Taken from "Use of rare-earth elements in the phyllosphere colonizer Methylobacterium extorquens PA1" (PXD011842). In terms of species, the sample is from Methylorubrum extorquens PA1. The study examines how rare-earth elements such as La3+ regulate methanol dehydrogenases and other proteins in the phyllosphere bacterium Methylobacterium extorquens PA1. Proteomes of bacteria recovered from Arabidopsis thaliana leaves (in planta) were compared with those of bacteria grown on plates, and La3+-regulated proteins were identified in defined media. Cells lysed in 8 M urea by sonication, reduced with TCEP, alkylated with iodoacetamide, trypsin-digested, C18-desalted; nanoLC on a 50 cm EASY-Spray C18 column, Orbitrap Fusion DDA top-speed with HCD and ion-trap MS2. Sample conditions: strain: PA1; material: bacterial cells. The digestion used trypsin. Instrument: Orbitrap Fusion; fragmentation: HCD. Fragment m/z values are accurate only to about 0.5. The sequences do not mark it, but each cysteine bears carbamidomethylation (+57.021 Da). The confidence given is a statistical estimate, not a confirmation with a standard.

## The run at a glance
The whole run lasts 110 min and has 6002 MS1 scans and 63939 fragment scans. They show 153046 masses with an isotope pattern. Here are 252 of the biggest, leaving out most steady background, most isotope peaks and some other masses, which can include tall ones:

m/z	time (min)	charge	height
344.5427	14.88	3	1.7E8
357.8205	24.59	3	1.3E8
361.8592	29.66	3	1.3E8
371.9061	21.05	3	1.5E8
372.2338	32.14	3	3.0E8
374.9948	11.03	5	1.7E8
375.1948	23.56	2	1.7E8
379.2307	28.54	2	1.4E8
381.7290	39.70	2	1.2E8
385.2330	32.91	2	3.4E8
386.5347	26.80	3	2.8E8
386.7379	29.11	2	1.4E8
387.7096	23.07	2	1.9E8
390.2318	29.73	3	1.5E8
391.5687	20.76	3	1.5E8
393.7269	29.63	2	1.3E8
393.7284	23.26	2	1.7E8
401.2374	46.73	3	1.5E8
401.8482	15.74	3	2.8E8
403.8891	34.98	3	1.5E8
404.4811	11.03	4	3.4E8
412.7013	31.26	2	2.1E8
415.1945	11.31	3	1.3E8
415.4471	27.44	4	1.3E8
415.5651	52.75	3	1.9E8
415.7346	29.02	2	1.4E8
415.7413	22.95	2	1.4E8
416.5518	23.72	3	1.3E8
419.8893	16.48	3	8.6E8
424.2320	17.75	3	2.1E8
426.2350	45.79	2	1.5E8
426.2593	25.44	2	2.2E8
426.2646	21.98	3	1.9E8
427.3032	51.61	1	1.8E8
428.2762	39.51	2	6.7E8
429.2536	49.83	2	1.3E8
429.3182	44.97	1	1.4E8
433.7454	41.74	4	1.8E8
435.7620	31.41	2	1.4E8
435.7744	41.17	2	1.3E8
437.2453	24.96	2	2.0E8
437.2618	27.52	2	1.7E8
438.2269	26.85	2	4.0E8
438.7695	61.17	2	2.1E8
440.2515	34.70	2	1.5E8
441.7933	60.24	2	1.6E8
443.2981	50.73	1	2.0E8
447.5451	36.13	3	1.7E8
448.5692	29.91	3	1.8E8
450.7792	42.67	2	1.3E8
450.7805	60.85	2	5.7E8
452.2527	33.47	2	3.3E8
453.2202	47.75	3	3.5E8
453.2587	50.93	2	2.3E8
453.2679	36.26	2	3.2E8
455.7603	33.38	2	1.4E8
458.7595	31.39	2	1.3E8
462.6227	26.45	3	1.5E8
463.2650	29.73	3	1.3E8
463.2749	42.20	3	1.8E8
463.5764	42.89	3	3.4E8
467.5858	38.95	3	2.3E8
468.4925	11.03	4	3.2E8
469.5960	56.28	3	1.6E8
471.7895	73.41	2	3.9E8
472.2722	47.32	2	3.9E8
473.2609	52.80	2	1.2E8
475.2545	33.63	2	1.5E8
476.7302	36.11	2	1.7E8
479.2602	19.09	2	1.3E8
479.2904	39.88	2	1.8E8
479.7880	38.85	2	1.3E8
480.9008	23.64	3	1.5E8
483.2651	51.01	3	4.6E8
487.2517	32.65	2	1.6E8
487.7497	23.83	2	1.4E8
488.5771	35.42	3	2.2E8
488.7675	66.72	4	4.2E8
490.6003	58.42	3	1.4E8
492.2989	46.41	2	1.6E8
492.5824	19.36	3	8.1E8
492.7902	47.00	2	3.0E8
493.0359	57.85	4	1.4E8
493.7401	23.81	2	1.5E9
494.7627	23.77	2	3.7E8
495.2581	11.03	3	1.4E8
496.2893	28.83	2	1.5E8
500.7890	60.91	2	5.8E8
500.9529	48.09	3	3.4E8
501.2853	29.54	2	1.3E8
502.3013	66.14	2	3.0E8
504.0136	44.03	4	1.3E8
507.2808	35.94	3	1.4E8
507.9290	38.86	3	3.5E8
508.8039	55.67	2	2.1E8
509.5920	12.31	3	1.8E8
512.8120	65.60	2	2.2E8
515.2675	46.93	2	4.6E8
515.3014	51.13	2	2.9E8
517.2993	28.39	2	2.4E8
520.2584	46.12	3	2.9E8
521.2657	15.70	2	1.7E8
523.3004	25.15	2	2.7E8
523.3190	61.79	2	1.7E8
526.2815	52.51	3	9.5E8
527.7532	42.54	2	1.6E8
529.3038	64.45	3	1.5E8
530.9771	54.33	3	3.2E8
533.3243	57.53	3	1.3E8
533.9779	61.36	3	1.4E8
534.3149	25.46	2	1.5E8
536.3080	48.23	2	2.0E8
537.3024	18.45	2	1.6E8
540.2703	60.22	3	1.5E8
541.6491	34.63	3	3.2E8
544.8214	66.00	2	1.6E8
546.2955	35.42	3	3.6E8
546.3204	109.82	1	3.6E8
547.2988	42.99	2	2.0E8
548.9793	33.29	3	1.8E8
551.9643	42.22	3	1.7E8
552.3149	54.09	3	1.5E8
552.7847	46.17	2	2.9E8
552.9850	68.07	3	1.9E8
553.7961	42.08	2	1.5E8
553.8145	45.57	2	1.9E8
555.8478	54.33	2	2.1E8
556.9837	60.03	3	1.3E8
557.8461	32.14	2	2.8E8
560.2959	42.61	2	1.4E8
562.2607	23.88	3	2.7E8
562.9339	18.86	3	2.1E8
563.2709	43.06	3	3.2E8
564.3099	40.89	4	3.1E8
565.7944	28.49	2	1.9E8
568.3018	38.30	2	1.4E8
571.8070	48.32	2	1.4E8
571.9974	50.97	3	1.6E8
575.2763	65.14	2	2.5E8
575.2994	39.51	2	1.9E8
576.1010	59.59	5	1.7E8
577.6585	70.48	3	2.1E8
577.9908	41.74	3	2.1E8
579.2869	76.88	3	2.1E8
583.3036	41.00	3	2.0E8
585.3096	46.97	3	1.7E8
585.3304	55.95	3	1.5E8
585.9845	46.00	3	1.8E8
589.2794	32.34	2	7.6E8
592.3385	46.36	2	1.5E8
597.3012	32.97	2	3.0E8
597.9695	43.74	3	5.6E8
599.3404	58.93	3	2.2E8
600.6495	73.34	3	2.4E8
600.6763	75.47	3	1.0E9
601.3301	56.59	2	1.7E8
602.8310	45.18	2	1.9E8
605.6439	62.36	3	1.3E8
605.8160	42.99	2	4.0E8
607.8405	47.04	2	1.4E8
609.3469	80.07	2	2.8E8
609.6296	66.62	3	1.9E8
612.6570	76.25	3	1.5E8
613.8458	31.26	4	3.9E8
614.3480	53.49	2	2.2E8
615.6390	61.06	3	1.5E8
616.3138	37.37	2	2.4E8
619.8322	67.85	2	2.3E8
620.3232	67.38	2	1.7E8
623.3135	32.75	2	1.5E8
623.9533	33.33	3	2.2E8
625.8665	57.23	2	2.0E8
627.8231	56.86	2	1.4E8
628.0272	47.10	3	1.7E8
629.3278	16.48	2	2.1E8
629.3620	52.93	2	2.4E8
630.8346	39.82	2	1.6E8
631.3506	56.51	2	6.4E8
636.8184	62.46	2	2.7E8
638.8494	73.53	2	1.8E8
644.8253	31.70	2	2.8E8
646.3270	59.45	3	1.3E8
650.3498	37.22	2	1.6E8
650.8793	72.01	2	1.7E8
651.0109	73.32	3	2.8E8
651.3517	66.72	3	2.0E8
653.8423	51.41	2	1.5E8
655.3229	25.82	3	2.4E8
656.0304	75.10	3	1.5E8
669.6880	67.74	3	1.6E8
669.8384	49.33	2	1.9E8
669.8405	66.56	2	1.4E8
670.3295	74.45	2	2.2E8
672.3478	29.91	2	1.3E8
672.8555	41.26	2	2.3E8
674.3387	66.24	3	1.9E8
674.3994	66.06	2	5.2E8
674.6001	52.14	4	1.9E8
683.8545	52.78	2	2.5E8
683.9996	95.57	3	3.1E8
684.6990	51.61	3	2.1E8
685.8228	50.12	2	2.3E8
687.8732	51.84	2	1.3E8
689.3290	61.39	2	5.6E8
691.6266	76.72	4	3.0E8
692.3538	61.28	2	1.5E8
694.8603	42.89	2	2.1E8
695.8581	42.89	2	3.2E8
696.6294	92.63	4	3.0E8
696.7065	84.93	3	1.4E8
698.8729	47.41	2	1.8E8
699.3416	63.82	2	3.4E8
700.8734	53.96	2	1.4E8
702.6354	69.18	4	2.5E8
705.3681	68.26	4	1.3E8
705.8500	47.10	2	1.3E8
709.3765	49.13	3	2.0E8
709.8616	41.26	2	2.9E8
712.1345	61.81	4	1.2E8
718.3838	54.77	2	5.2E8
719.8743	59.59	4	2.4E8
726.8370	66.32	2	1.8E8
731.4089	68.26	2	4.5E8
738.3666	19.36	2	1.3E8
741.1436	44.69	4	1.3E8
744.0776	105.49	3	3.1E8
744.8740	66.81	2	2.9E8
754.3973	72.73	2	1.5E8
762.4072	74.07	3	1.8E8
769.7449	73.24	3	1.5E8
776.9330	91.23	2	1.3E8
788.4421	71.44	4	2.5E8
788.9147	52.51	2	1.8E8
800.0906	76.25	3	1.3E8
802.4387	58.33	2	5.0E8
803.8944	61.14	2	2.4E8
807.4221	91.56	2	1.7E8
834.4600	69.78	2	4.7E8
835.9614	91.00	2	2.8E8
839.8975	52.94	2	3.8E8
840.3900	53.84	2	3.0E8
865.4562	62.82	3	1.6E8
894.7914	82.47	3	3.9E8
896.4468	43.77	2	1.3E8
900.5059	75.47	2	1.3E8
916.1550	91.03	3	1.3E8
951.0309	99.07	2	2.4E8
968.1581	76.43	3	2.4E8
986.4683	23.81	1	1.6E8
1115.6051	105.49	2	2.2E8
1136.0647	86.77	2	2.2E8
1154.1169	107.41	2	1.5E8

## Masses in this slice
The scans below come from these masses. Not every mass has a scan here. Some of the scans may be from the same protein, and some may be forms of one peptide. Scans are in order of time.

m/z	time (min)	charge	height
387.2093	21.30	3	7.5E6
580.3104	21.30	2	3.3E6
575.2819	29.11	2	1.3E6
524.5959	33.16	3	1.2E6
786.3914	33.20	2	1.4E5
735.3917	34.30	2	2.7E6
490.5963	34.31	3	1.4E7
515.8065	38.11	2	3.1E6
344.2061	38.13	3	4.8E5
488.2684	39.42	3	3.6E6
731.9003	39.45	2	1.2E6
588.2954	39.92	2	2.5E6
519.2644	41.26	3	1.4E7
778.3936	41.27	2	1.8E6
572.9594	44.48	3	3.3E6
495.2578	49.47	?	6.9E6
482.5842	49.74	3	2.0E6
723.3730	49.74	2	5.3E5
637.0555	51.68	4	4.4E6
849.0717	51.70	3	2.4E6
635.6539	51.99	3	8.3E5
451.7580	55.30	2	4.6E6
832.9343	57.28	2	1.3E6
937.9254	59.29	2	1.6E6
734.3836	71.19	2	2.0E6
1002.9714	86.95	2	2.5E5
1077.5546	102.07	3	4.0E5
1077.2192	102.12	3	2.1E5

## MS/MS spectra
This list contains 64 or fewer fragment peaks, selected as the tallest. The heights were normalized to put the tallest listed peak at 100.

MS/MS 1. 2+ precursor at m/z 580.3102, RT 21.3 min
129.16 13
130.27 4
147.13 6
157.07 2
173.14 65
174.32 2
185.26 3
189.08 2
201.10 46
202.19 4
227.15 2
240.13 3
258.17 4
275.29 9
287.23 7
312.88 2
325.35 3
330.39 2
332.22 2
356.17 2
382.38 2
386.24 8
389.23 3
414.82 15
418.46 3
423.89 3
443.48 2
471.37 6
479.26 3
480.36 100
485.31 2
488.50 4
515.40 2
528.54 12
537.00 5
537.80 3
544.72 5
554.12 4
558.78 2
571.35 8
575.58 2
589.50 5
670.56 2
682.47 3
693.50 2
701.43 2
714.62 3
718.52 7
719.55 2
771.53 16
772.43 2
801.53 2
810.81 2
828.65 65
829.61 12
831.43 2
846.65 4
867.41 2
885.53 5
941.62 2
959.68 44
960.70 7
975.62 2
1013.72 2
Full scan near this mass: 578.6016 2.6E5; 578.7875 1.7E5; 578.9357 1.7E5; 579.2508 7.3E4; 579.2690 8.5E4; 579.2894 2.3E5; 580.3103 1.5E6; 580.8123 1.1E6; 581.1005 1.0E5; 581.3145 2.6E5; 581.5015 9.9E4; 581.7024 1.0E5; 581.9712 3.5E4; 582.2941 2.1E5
What it could be:
1. SLMGGGEGPVKK - 0.99
Identified fragments: y10^2 = 480.36, y9 = 828.65, a2 = 173.14, b2 = 201.10, y10 = 959.68, y8 = 771.53, y9^2 = 414.82, y1-18 = 129.16, y9 isotope = 829.61, y5 = 528.54, y2 = 275.29, y8^2 = 386.24, y10 isotope = 960.70, y1 = 147.13, y4 = 471.37, b10 = 885.53, y11^2 = 537.00, y2-17 = 258.17, y7 = 714.62, b4 = 389.23, b3 = 332.22, b11 = 1013.72, y8 isotope = 772.43, b6-18 = 485.31

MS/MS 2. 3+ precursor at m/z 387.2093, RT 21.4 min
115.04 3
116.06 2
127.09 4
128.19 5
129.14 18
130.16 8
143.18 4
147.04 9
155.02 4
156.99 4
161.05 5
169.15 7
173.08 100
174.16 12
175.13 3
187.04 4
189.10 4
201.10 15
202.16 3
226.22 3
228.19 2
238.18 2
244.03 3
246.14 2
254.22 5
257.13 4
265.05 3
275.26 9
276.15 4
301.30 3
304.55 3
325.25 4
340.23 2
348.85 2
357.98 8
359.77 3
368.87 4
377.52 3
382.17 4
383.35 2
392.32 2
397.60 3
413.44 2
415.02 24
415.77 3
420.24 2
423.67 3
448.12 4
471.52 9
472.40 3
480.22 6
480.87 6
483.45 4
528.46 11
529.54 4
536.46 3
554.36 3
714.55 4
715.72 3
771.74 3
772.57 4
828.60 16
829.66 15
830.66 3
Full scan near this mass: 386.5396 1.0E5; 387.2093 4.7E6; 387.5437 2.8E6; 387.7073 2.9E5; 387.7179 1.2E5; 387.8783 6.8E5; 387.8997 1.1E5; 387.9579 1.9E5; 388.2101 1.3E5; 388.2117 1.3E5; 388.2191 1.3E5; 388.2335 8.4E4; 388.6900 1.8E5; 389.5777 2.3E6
The same neutral mass as scan 1, at another charge and at about the same time. The peaks in common include scan 1's b2, y1, y2, y4, y5, y7, y9 and y9^2.
What it could be:
1. SLMGGGEGPVKK - 0.99
Identified fragments: a2 = 173.08, y9^2 = 415.02, y1-18 = 129.14, y9 = 828.60, b2 = 201.10, y5 = 528.46, y1 = 147.04, y2 = 275.26, y4 = 471.52, y5 isotope = 529.54, y7 = 714.55, y4 isotope = 472.40

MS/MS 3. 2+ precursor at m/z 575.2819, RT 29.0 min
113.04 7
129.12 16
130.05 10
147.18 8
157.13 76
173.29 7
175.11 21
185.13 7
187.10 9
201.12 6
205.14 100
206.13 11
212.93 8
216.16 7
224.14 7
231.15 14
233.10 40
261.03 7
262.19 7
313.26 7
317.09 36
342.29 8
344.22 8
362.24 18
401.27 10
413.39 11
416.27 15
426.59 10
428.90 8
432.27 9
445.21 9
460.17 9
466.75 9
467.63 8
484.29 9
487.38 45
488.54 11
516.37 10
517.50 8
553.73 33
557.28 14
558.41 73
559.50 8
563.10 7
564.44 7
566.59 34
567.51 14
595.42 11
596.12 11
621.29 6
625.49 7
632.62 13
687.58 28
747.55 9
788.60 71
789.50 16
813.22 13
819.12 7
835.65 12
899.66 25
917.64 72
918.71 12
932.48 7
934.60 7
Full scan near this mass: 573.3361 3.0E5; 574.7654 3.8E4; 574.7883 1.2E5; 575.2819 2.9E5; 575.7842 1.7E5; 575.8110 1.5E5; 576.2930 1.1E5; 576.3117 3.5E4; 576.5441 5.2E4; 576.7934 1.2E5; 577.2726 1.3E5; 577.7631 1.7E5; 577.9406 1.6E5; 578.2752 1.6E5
What it could be:
1. TMETEAAVAAR - 0.99
Identified fragments: a2 = 205.14, y1-18 = 157.13, y6 = 558.41, y9 = 917.64, y8 = 788.60, y5 = 487.38, b2 = 233.10, y3 = 317.09, p-18^2 = 566.59, y7 = 687.58, y1 = 175.11, b3 = 362.24, y8 isotope = 789.50, y4 = 416.27, y9 isotope = 918.71, y5 isotope = 488.54, b4-18 = 445.21, b3-18 or y7^2 = 344.22, y6 isotope = 559.50, b2-17 = 216.16, a5 = 564.44

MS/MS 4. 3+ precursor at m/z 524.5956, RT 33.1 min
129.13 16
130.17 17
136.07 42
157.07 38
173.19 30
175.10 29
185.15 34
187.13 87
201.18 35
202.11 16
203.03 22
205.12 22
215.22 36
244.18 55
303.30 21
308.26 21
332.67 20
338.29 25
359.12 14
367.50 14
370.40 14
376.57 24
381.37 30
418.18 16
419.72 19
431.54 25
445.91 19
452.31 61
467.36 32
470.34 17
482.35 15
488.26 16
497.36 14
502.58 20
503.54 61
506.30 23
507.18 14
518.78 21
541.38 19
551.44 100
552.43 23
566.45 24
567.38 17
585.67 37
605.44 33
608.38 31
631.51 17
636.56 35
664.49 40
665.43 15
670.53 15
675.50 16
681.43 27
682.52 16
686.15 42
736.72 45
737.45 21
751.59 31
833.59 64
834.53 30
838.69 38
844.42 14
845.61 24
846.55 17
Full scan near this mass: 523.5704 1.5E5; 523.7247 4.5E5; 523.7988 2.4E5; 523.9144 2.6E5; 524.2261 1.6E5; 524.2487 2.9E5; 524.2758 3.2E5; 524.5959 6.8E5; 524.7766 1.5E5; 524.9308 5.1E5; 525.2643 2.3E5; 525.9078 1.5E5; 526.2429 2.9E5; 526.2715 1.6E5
What it could be:
1. M(ox)GTAEVESSLVAHPK - 0.99
Identified fragments: y5 = 551.44, b2-18 = 187.13, y4 = 452.31, y2 = 244.18, y6 = 664.49, y8 = 838.69, b6 = 605.44, y7 = 751.59, y3 = 381.37, y7^2 = 376.57, y5 isotope = 552.43, b5 = 506.30, b2 = 205.12, p-18^3 = 518.78, b9-18^2 = 445.91, y1-17 = 130.17, b5-18 = 488.26, y6 isotope = 665.43

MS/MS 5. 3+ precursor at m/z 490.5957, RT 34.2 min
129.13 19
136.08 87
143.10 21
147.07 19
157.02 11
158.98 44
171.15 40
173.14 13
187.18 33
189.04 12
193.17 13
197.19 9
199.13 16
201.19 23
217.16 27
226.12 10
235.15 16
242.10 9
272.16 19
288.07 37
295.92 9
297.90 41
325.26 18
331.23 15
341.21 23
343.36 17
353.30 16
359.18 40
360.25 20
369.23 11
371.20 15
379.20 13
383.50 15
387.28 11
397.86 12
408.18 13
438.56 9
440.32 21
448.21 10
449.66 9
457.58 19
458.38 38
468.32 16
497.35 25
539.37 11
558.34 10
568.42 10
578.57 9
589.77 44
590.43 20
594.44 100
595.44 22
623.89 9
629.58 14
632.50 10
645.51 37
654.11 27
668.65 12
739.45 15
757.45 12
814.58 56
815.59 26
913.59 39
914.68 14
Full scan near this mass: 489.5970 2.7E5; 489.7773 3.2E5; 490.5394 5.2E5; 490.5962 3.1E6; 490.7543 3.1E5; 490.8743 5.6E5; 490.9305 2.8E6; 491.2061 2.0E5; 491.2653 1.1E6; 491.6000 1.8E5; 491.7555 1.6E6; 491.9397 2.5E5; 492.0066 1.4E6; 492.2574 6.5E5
What it could be:
1. VSEAAVVGYPHNVK - 0.99
Identified fragments: y5 = 594.44, Imm-Y = 136.08, y7 = 814.58, y5^2 = 297.90, y8 = 913.59, b5 = 458.38, b2 = 187.18, y7 isotope = 815.59, y4 = 497.35, y5 isotope = 595.44, b5-18 = 440.32, y1 = 147.07, y6-18 = 739.45, y8 isotope = 914.68, y6 = 757.45, b6-18 = 539.37, b4 = 387.28, b4-18 = 369.23

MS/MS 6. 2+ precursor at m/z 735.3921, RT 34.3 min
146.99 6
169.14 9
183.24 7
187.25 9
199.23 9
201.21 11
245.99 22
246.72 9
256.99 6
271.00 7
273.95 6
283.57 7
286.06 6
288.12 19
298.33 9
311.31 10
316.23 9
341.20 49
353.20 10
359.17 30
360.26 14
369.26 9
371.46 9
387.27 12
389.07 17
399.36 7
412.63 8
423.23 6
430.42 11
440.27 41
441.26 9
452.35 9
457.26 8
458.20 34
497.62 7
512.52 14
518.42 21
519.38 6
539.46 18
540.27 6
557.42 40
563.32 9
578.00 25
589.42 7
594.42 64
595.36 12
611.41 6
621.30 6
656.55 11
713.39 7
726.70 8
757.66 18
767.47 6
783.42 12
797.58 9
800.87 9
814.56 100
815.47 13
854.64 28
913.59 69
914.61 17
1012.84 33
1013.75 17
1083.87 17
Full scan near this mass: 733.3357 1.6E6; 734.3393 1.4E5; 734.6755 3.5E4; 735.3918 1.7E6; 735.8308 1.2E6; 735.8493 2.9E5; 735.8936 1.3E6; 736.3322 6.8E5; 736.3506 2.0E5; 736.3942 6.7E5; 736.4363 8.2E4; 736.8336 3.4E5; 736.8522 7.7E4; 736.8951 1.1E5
The same neutral mass as scan 5, at another charge and at about the same time. Recurring here: scan 5's b4, b5, y1, y4, y5, y6, y7 and y8.
What it could be:
1. VSEAAVVGYPHNVK - 0.99
Identified fragments: y7 = 814.56, y8 = 913.59, y5 = 594.42, b5-18 = 440.27, b6 = 557.42, b5 = 458.20, y9 = 1012.84, a4 = 359.17, y11^2 = 578.00, a3 = 288.12, y6 = 757.66, b6-18 = 539.46, y8 isotope = 914.61, y9 isotope = 1013.75, y10 = 1083.87, y7 isotope = 815.47, y5 isotope = 595.36, b4 = 387.27, a5 = 430.42, b7 = 656.55, b5-18 isotope = 441.26, b3 = 316.23, y7-17 = 797.58, b2-18 = 169.14, b2 = 187.25, b3-18 = 298.33, b4-18 = 369.26, y8^2 = 457.26, p-18^2 = 726.70, b8 = 713.39, y4 = 497.62, y1 = 146.99, b6-18 isotope = 540.27

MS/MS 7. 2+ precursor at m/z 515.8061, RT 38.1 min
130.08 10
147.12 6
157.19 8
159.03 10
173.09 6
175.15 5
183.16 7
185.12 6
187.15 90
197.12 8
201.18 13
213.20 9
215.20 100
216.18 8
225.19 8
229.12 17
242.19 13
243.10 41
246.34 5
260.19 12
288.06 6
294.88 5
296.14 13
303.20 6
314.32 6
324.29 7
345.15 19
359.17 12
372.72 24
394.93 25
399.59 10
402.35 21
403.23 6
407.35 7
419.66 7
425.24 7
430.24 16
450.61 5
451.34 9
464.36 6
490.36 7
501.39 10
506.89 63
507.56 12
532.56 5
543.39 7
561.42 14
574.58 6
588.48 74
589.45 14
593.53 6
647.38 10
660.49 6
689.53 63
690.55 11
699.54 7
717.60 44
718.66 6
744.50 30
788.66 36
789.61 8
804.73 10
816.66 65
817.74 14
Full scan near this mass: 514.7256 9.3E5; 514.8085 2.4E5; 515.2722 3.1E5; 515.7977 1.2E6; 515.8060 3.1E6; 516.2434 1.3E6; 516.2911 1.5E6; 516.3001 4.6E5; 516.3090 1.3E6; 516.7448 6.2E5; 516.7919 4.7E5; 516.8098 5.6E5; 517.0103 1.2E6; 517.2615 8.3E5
What it could be:
1. ELVTWVRK - 0.99
Identified fragments: a2 = 215.20, y4 = 588.48, p-18^2 = 506.89, y5 = 689.53, b2 = 243.10, y6 = 788.66, y6^2 = 394.93, y3 = 402.35, y4 isotope = 589.45, y5 isotope = 690.55, y1-17 = 130.08, y7^2 = 451.34, y6 isotope = 789.61, b2-18 = 225.19, b3-18 = 324.29, b4-18 = 425.24, y3 isotope = 403.23, a3 = 314.32, y1 = 147.12, y2 = 303.20, y4^2 = 294.88

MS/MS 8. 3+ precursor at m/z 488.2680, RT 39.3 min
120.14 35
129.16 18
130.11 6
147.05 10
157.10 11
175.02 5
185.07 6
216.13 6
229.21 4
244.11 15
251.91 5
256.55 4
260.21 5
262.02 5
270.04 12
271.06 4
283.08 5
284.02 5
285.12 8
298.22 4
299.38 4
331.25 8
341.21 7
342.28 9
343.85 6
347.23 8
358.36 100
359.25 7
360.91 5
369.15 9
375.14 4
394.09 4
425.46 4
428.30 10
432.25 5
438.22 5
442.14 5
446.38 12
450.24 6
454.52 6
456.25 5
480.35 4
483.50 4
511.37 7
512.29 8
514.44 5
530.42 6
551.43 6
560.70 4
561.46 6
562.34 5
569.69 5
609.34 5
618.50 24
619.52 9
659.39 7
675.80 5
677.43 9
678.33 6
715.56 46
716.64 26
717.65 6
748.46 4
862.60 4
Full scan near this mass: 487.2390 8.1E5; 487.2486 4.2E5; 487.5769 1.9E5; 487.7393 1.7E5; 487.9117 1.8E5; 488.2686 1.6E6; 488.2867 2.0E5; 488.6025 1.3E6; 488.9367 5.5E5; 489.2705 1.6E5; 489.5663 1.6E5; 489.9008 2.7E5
What it could be:
1. VKNTSFAPGDVSIK - 0.99
Identified fragments: y7^2 = 358.36, y7 = 715.56, Imm-F = 120.14, y7 isotope = 716.64, y6 or y12^2 = 618.50, y1-18 = 129.16, y4 = 446.38, y4-18 = 428.30, y1 = 147.05, b3 = 342.28, b6 = 677.43, y3 = 347.23, b5 = 530.42, y2 = 260.21, b7 = 748.46

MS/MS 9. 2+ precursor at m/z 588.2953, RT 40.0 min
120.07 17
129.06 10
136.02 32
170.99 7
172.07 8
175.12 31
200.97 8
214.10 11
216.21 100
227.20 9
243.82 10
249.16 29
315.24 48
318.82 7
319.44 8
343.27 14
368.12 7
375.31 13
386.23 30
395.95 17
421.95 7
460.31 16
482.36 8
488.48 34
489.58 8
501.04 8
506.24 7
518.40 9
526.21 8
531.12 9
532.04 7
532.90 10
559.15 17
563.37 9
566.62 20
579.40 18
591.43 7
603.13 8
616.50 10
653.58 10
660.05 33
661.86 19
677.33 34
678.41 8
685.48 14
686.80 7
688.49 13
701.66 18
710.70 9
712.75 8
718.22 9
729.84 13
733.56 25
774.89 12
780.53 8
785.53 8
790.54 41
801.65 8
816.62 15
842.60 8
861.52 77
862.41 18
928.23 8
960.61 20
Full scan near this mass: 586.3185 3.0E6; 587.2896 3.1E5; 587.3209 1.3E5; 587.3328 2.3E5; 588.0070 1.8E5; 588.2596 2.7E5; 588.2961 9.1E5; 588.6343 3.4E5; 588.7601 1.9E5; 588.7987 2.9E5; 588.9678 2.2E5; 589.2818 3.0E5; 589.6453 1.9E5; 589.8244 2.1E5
What it could be:
1. TNVALNCIDR - 0.99
Identified fragments: b2 = 216.21, y7 = 861.52, b3 = 315.24, y6 = 790.54, y5 = 677.33, y1 = 175.12, b4 = 386.23, y8 = 960.61, y7 isotope = 862.41, p-18^2 = 579.40, y6^2 = 395.95, y4 = 563.37, y5 isotope = 678.41, b5-17 = 482.36

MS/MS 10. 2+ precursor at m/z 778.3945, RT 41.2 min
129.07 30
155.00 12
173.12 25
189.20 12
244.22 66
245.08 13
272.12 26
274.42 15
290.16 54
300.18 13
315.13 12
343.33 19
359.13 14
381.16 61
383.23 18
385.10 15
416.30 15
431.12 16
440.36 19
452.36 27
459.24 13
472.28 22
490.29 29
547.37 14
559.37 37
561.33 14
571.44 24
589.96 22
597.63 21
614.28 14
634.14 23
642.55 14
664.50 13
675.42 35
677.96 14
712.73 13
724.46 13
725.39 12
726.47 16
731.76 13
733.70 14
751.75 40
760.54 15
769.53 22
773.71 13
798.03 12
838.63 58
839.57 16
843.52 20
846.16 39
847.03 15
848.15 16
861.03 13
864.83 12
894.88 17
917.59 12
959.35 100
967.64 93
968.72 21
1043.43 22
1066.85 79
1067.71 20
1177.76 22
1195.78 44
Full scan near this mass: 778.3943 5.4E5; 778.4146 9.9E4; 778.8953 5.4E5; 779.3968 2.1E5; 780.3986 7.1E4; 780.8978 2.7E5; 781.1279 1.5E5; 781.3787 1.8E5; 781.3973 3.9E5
Relative to scan 4, the neutral mass is about 15.99 Da lighter. The peaks in common include scan 4's y2, y3, y4, y6, y7 and y8. Shifted by that mass: scan 4's b2 to 189.20, b5 to 490.29.
What it could be:
1. MGTAEVESSLVAHPK - 0.99
Identified fragments: y9 = 967.64, y10 = 1066.85, y2 = 244.22, y3 = 381.16, y8 = 838.63, b3 = 290.16, y11 = 1195.78, y7 = 751.75, y1-18 = 129.07, b5 = 490.29, y4 = 452.36, b3-18 = 272.12, b6-18 = 571.44, y12^2 = 634.14, p-18^2 = 769.53, y11-18 = 1177.76, b5-18 = 472.28, y9 isotope = 968.72, y10 isotope = 1067.71, b4-18 = 343.33, y8 isotope = 839.57, a6 = 561.33, y6 = 664.50, b2 = 189.20

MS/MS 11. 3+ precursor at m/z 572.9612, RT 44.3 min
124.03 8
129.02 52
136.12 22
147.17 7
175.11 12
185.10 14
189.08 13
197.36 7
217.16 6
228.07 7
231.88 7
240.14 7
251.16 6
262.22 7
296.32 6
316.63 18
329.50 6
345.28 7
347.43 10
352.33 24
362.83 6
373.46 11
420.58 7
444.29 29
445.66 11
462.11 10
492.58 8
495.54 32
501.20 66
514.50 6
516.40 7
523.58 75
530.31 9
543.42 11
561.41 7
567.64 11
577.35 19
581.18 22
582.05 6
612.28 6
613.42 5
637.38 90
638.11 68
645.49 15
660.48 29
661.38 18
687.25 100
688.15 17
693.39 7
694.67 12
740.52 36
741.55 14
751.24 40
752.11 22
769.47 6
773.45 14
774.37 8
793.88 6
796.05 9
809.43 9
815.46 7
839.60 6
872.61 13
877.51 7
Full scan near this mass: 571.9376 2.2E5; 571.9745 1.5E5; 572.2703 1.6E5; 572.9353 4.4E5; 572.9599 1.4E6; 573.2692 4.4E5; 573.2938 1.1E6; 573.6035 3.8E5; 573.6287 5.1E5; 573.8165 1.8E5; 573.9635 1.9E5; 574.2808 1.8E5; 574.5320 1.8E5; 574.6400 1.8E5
What it could be:
1. SEKVIDVQDAWRDR - 0.99
Identified fragments: y11^2 = 687.25, y10^2 = 637.38, y8^2 = 523.58, y12^3 = 501.20, y12^2 = 751.24, b4 = 444.29, y5^2 = 352.33, y9^2 = 581.18, y4^2 or y7^3 = 316.63, a2 = 189.08, y1 = 175.11, b10^2 = 543.42, b3 = 345.28, y13^2 = 815.46, b2 = 217.16

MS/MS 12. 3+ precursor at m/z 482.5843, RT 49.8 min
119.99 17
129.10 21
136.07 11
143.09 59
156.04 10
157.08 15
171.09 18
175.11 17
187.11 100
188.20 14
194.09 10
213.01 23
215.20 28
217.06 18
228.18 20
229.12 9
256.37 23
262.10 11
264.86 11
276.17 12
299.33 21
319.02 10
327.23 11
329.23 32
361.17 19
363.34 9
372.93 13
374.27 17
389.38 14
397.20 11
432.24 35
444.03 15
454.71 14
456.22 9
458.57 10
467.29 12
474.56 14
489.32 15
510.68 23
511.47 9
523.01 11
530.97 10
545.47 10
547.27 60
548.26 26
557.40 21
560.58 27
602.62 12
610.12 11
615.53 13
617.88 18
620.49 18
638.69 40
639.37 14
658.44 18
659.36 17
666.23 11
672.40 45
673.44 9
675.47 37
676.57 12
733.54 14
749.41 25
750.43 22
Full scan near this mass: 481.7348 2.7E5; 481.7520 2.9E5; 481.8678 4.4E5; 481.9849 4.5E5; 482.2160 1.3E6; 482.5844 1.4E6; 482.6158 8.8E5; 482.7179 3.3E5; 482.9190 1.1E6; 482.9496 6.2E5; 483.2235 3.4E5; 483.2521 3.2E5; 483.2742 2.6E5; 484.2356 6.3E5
Compared with scan 11, the neutral mass is about 271.13 Da lighter. The peaks in common include scan 11's b2 and y1. Shifted by that mass, divided by the ion's charge: that scan's y12^2 to 615.53 (y10^2 here).
What it could be:
1. SEKVIDVQDAWR - 0.99
Identified fragments: y4 = 547.27, b6 = 672.40, y5 = 675.47, y3 = 432.24, y4 isotope = 548.26, b5 = 557.40, y2 = 361.17, b2 = 217.06, y1 = 175.11, y1-18 = 157.08, y10^2 = 615.53, y5 isotope = 676.57, b3-18 = 327.23, b6 isotope = 673.44

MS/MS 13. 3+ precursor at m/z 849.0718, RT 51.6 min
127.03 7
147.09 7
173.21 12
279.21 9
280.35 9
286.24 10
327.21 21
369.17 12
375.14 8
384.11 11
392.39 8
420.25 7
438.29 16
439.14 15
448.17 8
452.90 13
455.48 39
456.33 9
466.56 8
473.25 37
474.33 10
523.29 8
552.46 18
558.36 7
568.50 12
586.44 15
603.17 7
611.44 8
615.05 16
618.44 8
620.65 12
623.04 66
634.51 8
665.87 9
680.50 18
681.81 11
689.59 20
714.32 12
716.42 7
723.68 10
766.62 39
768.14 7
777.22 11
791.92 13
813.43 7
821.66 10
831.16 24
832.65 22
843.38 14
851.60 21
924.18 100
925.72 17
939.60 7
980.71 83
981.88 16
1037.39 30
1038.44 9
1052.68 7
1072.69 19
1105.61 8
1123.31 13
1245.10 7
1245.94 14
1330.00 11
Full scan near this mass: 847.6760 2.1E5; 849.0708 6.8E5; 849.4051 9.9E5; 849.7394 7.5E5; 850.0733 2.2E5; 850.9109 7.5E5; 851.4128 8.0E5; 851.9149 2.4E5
What it could be:
1. GDQTAIIWEGDDPNESKHITYR - 0.99
Identified fragments: y15^2 = 924.18, y16^2 = 980.71, y10^2 = 623.04, y13^2 = 766.62, b5-18 = 455.48, b5 = 473.25, y17^2 = 1037.39, y14^2 = 831.16, y5 = 689.59, y18^2 = 1072.69, y4 = 552.46, y11^2 = 680.50, b6 = 586.44, p-18^3 = 843.38, y7^2 = 452.90, y19^2 = 1123.31, b6-18 = 568.50, b2 = 173.21, b15^2 = 821.66, b5 isotope = 474.33, a6 = 558.36

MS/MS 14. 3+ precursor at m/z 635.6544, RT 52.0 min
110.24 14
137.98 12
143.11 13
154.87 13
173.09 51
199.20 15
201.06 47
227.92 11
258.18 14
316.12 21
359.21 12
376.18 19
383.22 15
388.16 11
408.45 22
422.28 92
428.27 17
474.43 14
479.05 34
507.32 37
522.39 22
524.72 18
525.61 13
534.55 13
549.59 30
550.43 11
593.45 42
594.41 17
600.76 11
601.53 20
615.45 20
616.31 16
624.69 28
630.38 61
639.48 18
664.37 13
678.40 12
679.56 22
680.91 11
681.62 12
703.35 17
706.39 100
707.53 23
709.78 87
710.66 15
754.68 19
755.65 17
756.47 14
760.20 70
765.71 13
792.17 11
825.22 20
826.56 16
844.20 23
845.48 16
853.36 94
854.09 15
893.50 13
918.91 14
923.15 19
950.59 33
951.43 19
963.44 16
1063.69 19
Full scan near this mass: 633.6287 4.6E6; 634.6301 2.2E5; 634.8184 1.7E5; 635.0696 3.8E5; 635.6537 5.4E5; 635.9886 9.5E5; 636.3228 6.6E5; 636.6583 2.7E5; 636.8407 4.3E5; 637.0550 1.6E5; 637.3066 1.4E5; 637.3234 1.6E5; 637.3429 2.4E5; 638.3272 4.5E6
What it could be:
1. AEGETGLATLHALEEAHR - 0.99
Identified fragments: y16^2 = 853.36, y13^2 = 709.78, y14^2 = 760.20, a2 = 173.09, b2 = 201.06, y14^3 = 507.32, y7 = 825.22, y3 = 383.22, Imm-H = 110.24, b3 = 258.18, y12^2 = 680.91

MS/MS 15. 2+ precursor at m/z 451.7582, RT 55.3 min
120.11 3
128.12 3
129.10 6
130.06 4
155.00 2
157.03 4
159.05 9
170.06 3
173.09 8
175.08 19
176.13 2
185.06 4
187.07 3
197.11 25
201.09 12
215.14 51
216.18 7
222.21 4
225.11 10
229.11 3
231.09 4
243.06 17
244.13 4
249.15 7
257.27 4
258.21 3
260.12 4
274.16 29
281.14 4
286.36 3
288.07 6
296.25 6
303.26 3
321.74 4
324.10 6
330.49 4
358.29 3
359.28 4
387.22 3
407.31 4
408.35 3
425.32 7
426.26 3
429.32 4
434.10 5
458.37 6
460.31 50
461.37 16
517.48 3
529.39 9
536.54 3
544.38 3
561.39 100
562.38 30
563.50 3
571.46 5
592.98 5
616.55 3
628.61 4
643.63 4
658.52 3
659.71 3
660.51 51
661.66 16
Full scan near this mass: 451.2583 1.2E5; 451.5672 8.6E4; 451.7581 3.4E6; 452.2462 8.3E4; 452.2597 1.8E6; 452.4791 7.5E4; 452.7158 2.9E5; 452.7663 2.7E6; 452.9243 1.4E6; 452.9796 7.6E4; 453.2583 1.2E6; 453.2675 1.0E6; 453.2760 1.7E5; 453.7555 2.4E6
Relative to scan 7, the neutral mass is about 128.10 Da lighter. Recurring here: scan 7's b2. Shifted by that mass: that scan's y2 to 175.08 (y1 here), y3 to 274.16 (y2 here), y4 to 460.31 (y3 here), y5 to 561.39 (y4 here), y6 to 660.51 (y5 here).
What it could be:
1. ELVTWVR - 0.99
Identified fragments: y4 = 561.39, a2 = 215.14, y5 = 660.51, y3 = 460.31, y4 isotope = 562.38, y2 = 274.16, y1 = 175.08, b2 = 243.06, y3 isotope = 461.37, y5 isotope = 661.66, b2-18 = 225.11, Imm-W = 159.05, b4-18 = 425.32

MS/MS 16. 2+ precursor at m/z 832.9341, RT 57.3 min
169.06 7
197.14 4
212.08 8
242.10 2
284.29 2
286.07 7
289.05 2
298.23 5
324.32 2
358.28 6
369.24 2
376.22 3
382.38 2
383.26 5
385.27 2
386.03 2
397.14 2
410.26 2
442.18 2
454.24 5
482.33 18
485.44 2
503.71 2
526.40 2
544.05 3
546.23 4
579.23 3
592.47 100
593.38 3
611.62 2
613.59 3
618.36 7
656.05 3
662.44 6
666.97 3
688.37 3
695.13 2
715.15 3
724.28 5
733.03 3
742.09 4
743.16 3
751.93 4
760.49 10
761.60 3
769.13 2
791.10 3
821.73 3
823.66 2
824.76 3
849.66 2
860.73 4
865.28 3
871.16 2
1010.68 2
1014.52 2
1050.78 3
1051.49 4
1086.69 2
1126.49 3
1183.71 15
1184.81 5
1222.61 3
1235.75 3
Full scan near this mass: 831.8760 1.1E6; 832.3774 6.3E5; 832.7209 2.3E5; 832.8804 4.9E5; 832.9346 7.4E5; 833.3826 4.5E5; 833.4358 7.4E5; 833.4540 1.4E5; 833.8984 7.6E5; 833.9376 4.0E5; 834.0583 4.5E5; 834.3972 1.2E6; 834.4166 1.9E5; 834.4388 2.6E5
What it could be:
1. LGDPVPPEVVASASNGR - 0.90
Identified fragments: y12^2 = 592.47, b5 = 482.33, y12 = 1183.71, y7 = 662.44, y12 isotope = 1184.81, b4 = 383.26, y11 = 1086.69

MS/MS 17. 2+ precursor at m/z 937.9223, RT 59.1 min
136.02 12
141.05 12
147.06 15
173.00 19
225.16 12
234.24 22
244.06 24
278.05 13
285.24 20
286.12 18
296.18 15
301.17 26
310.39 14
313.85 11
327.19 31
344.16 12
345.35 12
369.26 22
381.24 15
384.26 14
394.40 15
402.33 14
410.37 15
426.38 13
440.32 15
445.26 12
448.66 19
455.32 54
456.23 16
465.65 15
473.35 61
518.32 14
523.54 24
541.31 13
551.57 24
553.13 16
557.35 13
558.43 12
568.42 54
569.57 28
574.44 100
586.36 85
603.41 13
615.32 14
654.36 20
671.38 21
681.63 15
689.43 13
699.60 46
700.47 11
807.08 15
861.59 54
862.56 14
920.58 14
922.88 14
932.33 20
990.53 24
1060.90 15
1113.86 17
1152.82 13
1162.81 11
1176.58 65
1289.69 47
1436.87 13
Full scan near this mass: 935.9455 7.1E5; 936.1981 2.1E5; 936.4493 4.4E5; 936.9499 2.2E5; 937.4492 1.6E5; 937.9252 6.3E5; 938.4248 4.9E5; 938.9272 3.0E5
What it could be:
1. GDQTAIIWEGDDPNESK - 0.99
Identified fragments: y5 = 574.44, b6 = 586.36, y10 = 1176.58, b5 = 473.35, y8 = 861.59, b6-18 = 568.42, b5-18 = 455.32, y11 = 1289.69, b7 = 699.60, b3 = 301.17, y9 = 990.53, y2 = 234.24, y6-18 = 671.38, b4-18 = 384.26, y8 isotope = 862.56, b4 = 402.33, y5-17 = 557.35, y6 = 689.43, a5 = 445.26, b7 isotope = 700.47

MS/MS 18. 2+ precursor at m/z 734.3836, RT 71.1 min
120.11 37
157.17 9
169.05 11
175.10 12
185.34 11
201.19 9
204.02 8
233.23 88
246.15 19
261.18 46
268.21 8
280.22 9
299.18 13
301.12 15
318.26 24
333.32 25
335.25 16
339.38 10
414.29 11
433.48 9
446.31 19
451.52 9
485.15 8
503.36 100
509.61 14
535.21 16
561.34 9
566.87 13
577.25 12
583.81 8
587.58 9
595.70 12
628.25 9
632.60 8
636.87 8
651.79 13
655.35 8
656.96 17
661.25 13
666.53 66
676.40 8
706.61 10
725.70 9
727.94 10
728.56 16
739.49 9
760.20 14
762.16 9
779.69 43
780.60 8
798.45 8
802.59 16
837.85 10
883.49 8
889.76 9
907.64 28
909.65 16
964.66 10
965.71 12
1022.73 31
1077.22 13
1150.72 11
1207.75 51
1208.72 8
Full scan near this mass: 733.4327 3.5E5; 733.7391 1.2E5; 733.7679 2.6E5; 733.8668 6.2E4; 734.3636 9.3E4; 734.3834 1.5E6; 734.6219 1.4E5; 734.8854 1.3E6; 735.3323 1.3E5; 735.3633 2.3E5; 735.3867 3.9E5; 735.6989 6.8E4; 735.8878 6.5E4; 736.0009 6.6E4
What it could be:
1. FLGQDQLYGLSAR - 0.99
Identified fragments: y5 = 503.36, a2 = 233.23, y6 = 666.53, y11 = 1207.75, b2 = 261.18, y7 = 779.69, y9 = 1022.73, y8 = 907.64, y3 = 333.32, b3 = 318.26, y4 or b4 = 446.31, y2 = 246.15, b7 = 802.59, y12^2 = 661.25, y1 = 175.10, b8 = 965.71, y10 = 1150.72, p-18^2 = 725.70, y1-18 = 157.17, b5 = 561.34, y7 isotope = 780.60, y11 isotope = 1208.72

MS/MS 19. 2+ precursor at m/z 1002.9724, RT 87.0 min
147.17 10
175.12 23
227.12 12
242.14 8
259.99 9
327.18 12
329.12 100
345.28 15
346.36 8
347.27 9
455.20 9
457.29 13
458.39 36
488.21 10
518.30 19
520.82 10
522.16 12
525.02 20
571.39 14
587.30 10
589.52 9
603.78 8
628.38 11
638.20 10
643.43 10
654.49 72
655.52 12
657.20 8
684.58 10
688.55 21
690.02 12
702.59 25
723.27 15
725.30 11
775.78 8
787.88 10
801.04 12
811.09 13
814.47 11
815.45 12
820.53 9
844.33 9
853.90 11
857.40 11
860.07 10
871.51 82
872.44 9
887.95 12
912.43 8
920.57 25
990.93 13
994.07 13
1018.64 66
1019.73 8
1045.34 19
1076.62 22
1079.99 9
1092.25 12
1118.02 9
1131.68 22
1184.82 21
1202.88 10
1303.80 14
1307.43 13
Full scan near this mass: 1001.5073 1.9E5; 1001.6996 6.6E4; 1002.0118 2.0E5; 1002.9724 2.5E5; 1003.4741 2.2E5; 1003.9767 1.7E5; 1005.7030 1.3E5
What it could be:
1. GESAEDLTALFGCPVEPGR - 0.99
Identified fragments: y8 = 871.51, y6 = 654.49, y9 = 1018.64, y4 = 458.39, y1 = 175.12, y10 = 1131.68, b4 = 345.28, b6-18 = 571.39, y12 = 1303.80, p-18^2 = 994.07, y6 isotope = 655.52, b4-18 = 327.18, y7 = 814.47, y8 isotope = 872.44, y9 isotope = 1019.73

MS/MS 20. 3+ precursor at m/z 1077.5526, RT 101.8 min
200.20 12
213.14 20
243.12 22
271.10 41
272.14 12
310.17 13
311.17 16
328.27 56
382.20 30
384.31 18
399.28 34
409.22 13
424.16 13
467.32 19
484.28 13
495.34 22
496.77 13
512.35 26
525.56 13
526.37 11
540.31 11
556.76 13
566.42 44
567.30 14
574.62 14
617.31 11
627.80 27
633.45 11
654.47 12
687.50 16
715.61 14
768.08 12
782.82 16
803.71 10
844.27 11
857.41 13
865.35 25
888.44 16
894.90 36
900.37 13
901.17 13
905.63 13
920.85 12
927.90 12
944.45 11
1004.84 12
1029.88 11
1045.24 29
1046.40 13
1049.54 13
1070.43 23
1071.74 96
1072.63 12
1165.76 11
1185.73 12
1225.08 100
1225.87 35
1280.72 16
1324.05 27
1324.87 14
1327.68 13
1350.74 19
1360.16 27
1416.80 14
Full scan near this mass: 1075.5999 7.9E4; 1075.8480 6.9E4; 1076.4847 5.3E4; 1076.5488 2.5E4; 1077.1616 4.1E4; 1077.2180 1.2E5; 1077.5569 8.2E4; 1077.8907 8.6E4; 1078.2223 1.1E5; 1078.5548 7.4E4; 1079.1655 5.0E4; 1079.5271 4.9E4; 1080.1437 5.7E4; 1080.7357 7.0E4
What it could be:
1. QAQALAAQPFDGRFPPLPAPLAGLDYDAYR at M+1 - 0.85
Identified fragments: y22^2 = 1225.08, b3 = 328.27, b6-17 = 566.42, b4 = 399.28, b4-17 = 382.20, y19^2 = 1045.24, b5 = 512.35, y16^2 = 865.35, b5-17 = 495.34, y5 = 687.50, b6-17 isotope = 567.30, b3-18 = 310.17, y3 = 409.22, b2 = 200.20, b7 = 654.47, y14^2 = 768.08

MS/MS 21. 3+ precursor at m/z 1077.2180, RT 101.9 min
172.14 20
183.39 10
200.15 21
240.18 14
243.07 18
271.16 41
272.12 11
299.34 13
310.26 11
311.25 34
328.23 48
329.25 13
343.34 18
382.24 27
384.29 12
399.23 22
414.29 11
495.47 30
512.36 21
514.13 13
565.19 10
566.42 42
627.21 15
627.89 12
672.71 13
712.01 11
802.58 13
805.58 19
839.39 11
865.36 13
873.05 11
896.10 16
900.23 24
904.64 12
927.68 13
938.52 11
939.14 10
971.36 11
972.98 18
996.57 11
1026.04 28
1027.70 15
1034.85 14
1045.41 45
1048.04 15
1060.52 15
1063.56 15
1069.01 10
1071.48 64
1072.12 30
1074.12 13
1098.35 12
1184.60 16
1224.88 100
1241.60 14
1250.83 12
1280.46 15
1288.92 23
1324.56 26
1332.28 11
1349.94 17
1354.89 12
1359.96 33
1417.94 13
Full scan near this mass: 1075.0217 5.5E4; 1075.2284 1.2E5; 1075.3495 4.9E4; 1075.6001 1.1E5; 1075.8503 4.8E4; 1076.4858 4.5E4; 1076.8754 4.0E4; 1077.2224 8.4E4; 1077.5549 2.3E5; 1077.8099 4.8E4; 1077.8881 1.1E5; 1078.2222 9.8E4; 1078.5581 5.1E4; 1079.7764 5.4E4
What it could be:
1. QAQALAAQPFDGRFPPLPAPLAGLDYDAYR - 0.90
Identified fragments: y22^2 = 1224.88, p-18^3 = 1071.48, b3 = 328.23, y19^2 = 1045.41, b3-17 = 311.25, y25^2 = 1359.96, b4-17 = 382.24, y12 or y24^2 = 1324.56, y23^2 = 1288.92, b4 = 399.23, b5 = 512.36, b2 = 200.15, a2 = 172.14, b17-18^2 = 896.10, y29^3 = 1034.85, y16^2 = 865.36, y17^2 = 938.52, b3-18 = 310.26

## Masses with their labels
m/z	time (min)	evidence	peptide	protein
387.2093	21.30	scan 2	SLMGGGEGPVKK	acsA
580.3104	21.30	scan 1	SLMGGGEGPVKK	acsA
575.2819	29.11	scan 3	TMETEAAVAAR	Chromosome segregation ATPase (A0A2N9ATW5)
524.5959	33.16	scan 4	M(ox)GTAEVESSLVAHPK	acsA
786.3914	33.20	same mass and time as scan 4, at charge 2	M(ox)GTAEVESSLVAHPK	acsA
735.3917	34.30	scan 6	VSEAAVVGYPHNVK	acsA
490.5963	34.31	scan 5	VSEAAVVGYPHNVK	acsA
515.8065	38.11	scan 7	ELVTWVRK	acsA
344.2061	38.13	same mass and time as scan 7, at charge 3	ELVTWVRK	acsA
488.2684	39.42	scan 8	VKNTSFAPGDVSIK	acsA
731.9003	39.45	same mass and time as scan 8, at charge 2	VKNTSFAPGDVSIK	acsA
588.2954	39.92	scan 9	TNVALNCIDR	acsA
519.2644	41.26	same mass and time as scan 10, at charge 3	MGTAEVESSLVAHPK	acsA
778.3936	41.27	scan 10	MGTAEVESSLVAHPK	acsA
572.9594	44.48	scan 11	SEKVIDVQDAWRDR	acsA
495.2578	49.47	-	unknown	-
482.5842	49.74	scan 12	SEKVIDVQDAWR	acsA
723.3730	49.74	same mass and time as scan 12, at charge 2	SEKVIDVQDAWR	acsA
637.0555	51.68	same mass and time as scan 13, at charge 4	GDQTAIIWEGDDPNESKHITYR	acsA
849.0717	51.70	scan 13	GDQTAIIWEGDDPNESKHITYR	acsA
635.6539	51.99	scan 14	AEGETGLATLHALEEAHR	Chromosome segregation ATPase (A0A2N9ATW5)
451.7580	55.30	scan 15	ELVTWVR	acsA
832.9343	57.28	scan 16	LGDPVPPEVVASASNGR	Glucans biosynthesis protein G (A0AAX3WL59)
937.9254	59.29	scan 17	GDQTAIIWEGDDPNESK	acsA
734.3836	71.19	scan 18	FLGQDQLYGLSAR	Glucans biosynthesis protein G (A0AAX3WL59)
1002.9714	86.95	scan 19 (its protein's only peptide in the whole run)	GESAEDLTALFGCPVEPGR	Ferredoxin--NAD(+) reductase (A0A1S1PAJ8) (rests on one peptide)
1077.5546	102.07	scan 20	QAQALAAQPFDGRFPPLPAPLAGLDYDAYR at M+1	a variant or close relative of Glucans biosynthesis protein G (A0AAX3WL59)
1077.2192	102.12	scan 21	QAQALAAQPFDGRFPPLPAPLAGLDYDAYR	a variant or close relative of Glucans biosynthesis protein G (A0AAX3WL59)

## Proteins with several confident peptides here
- Scans 1, 2, 4, 5, 6, 7, 8, 9, 10, 11, 12, 13, 15 and 17: 11 peptides of Acetyl-coenzyme A synthetase (acsA, A9W5V0, Methylorubrum extorquens). These scans cover residues 2-15, 54-67, 74-83, 89-110, 362-373, 526-554 and 577-584 of its 649 residues.
- Scans 3 and 14: 2 peptides of Chromosome segregation ATPase (TK0001_4187, A0A2N9ATW5, Methylorubrum extorquens). These scans cover residues 89-99 and 125-142 of its 240 residues.
- Scans 16, 18, 20 and 21: 3 peptides of Glucans biosynthesis protein G (KEC54_11690, A0AAX3WL59, Methylorubrum extorquens) or of its close relatives.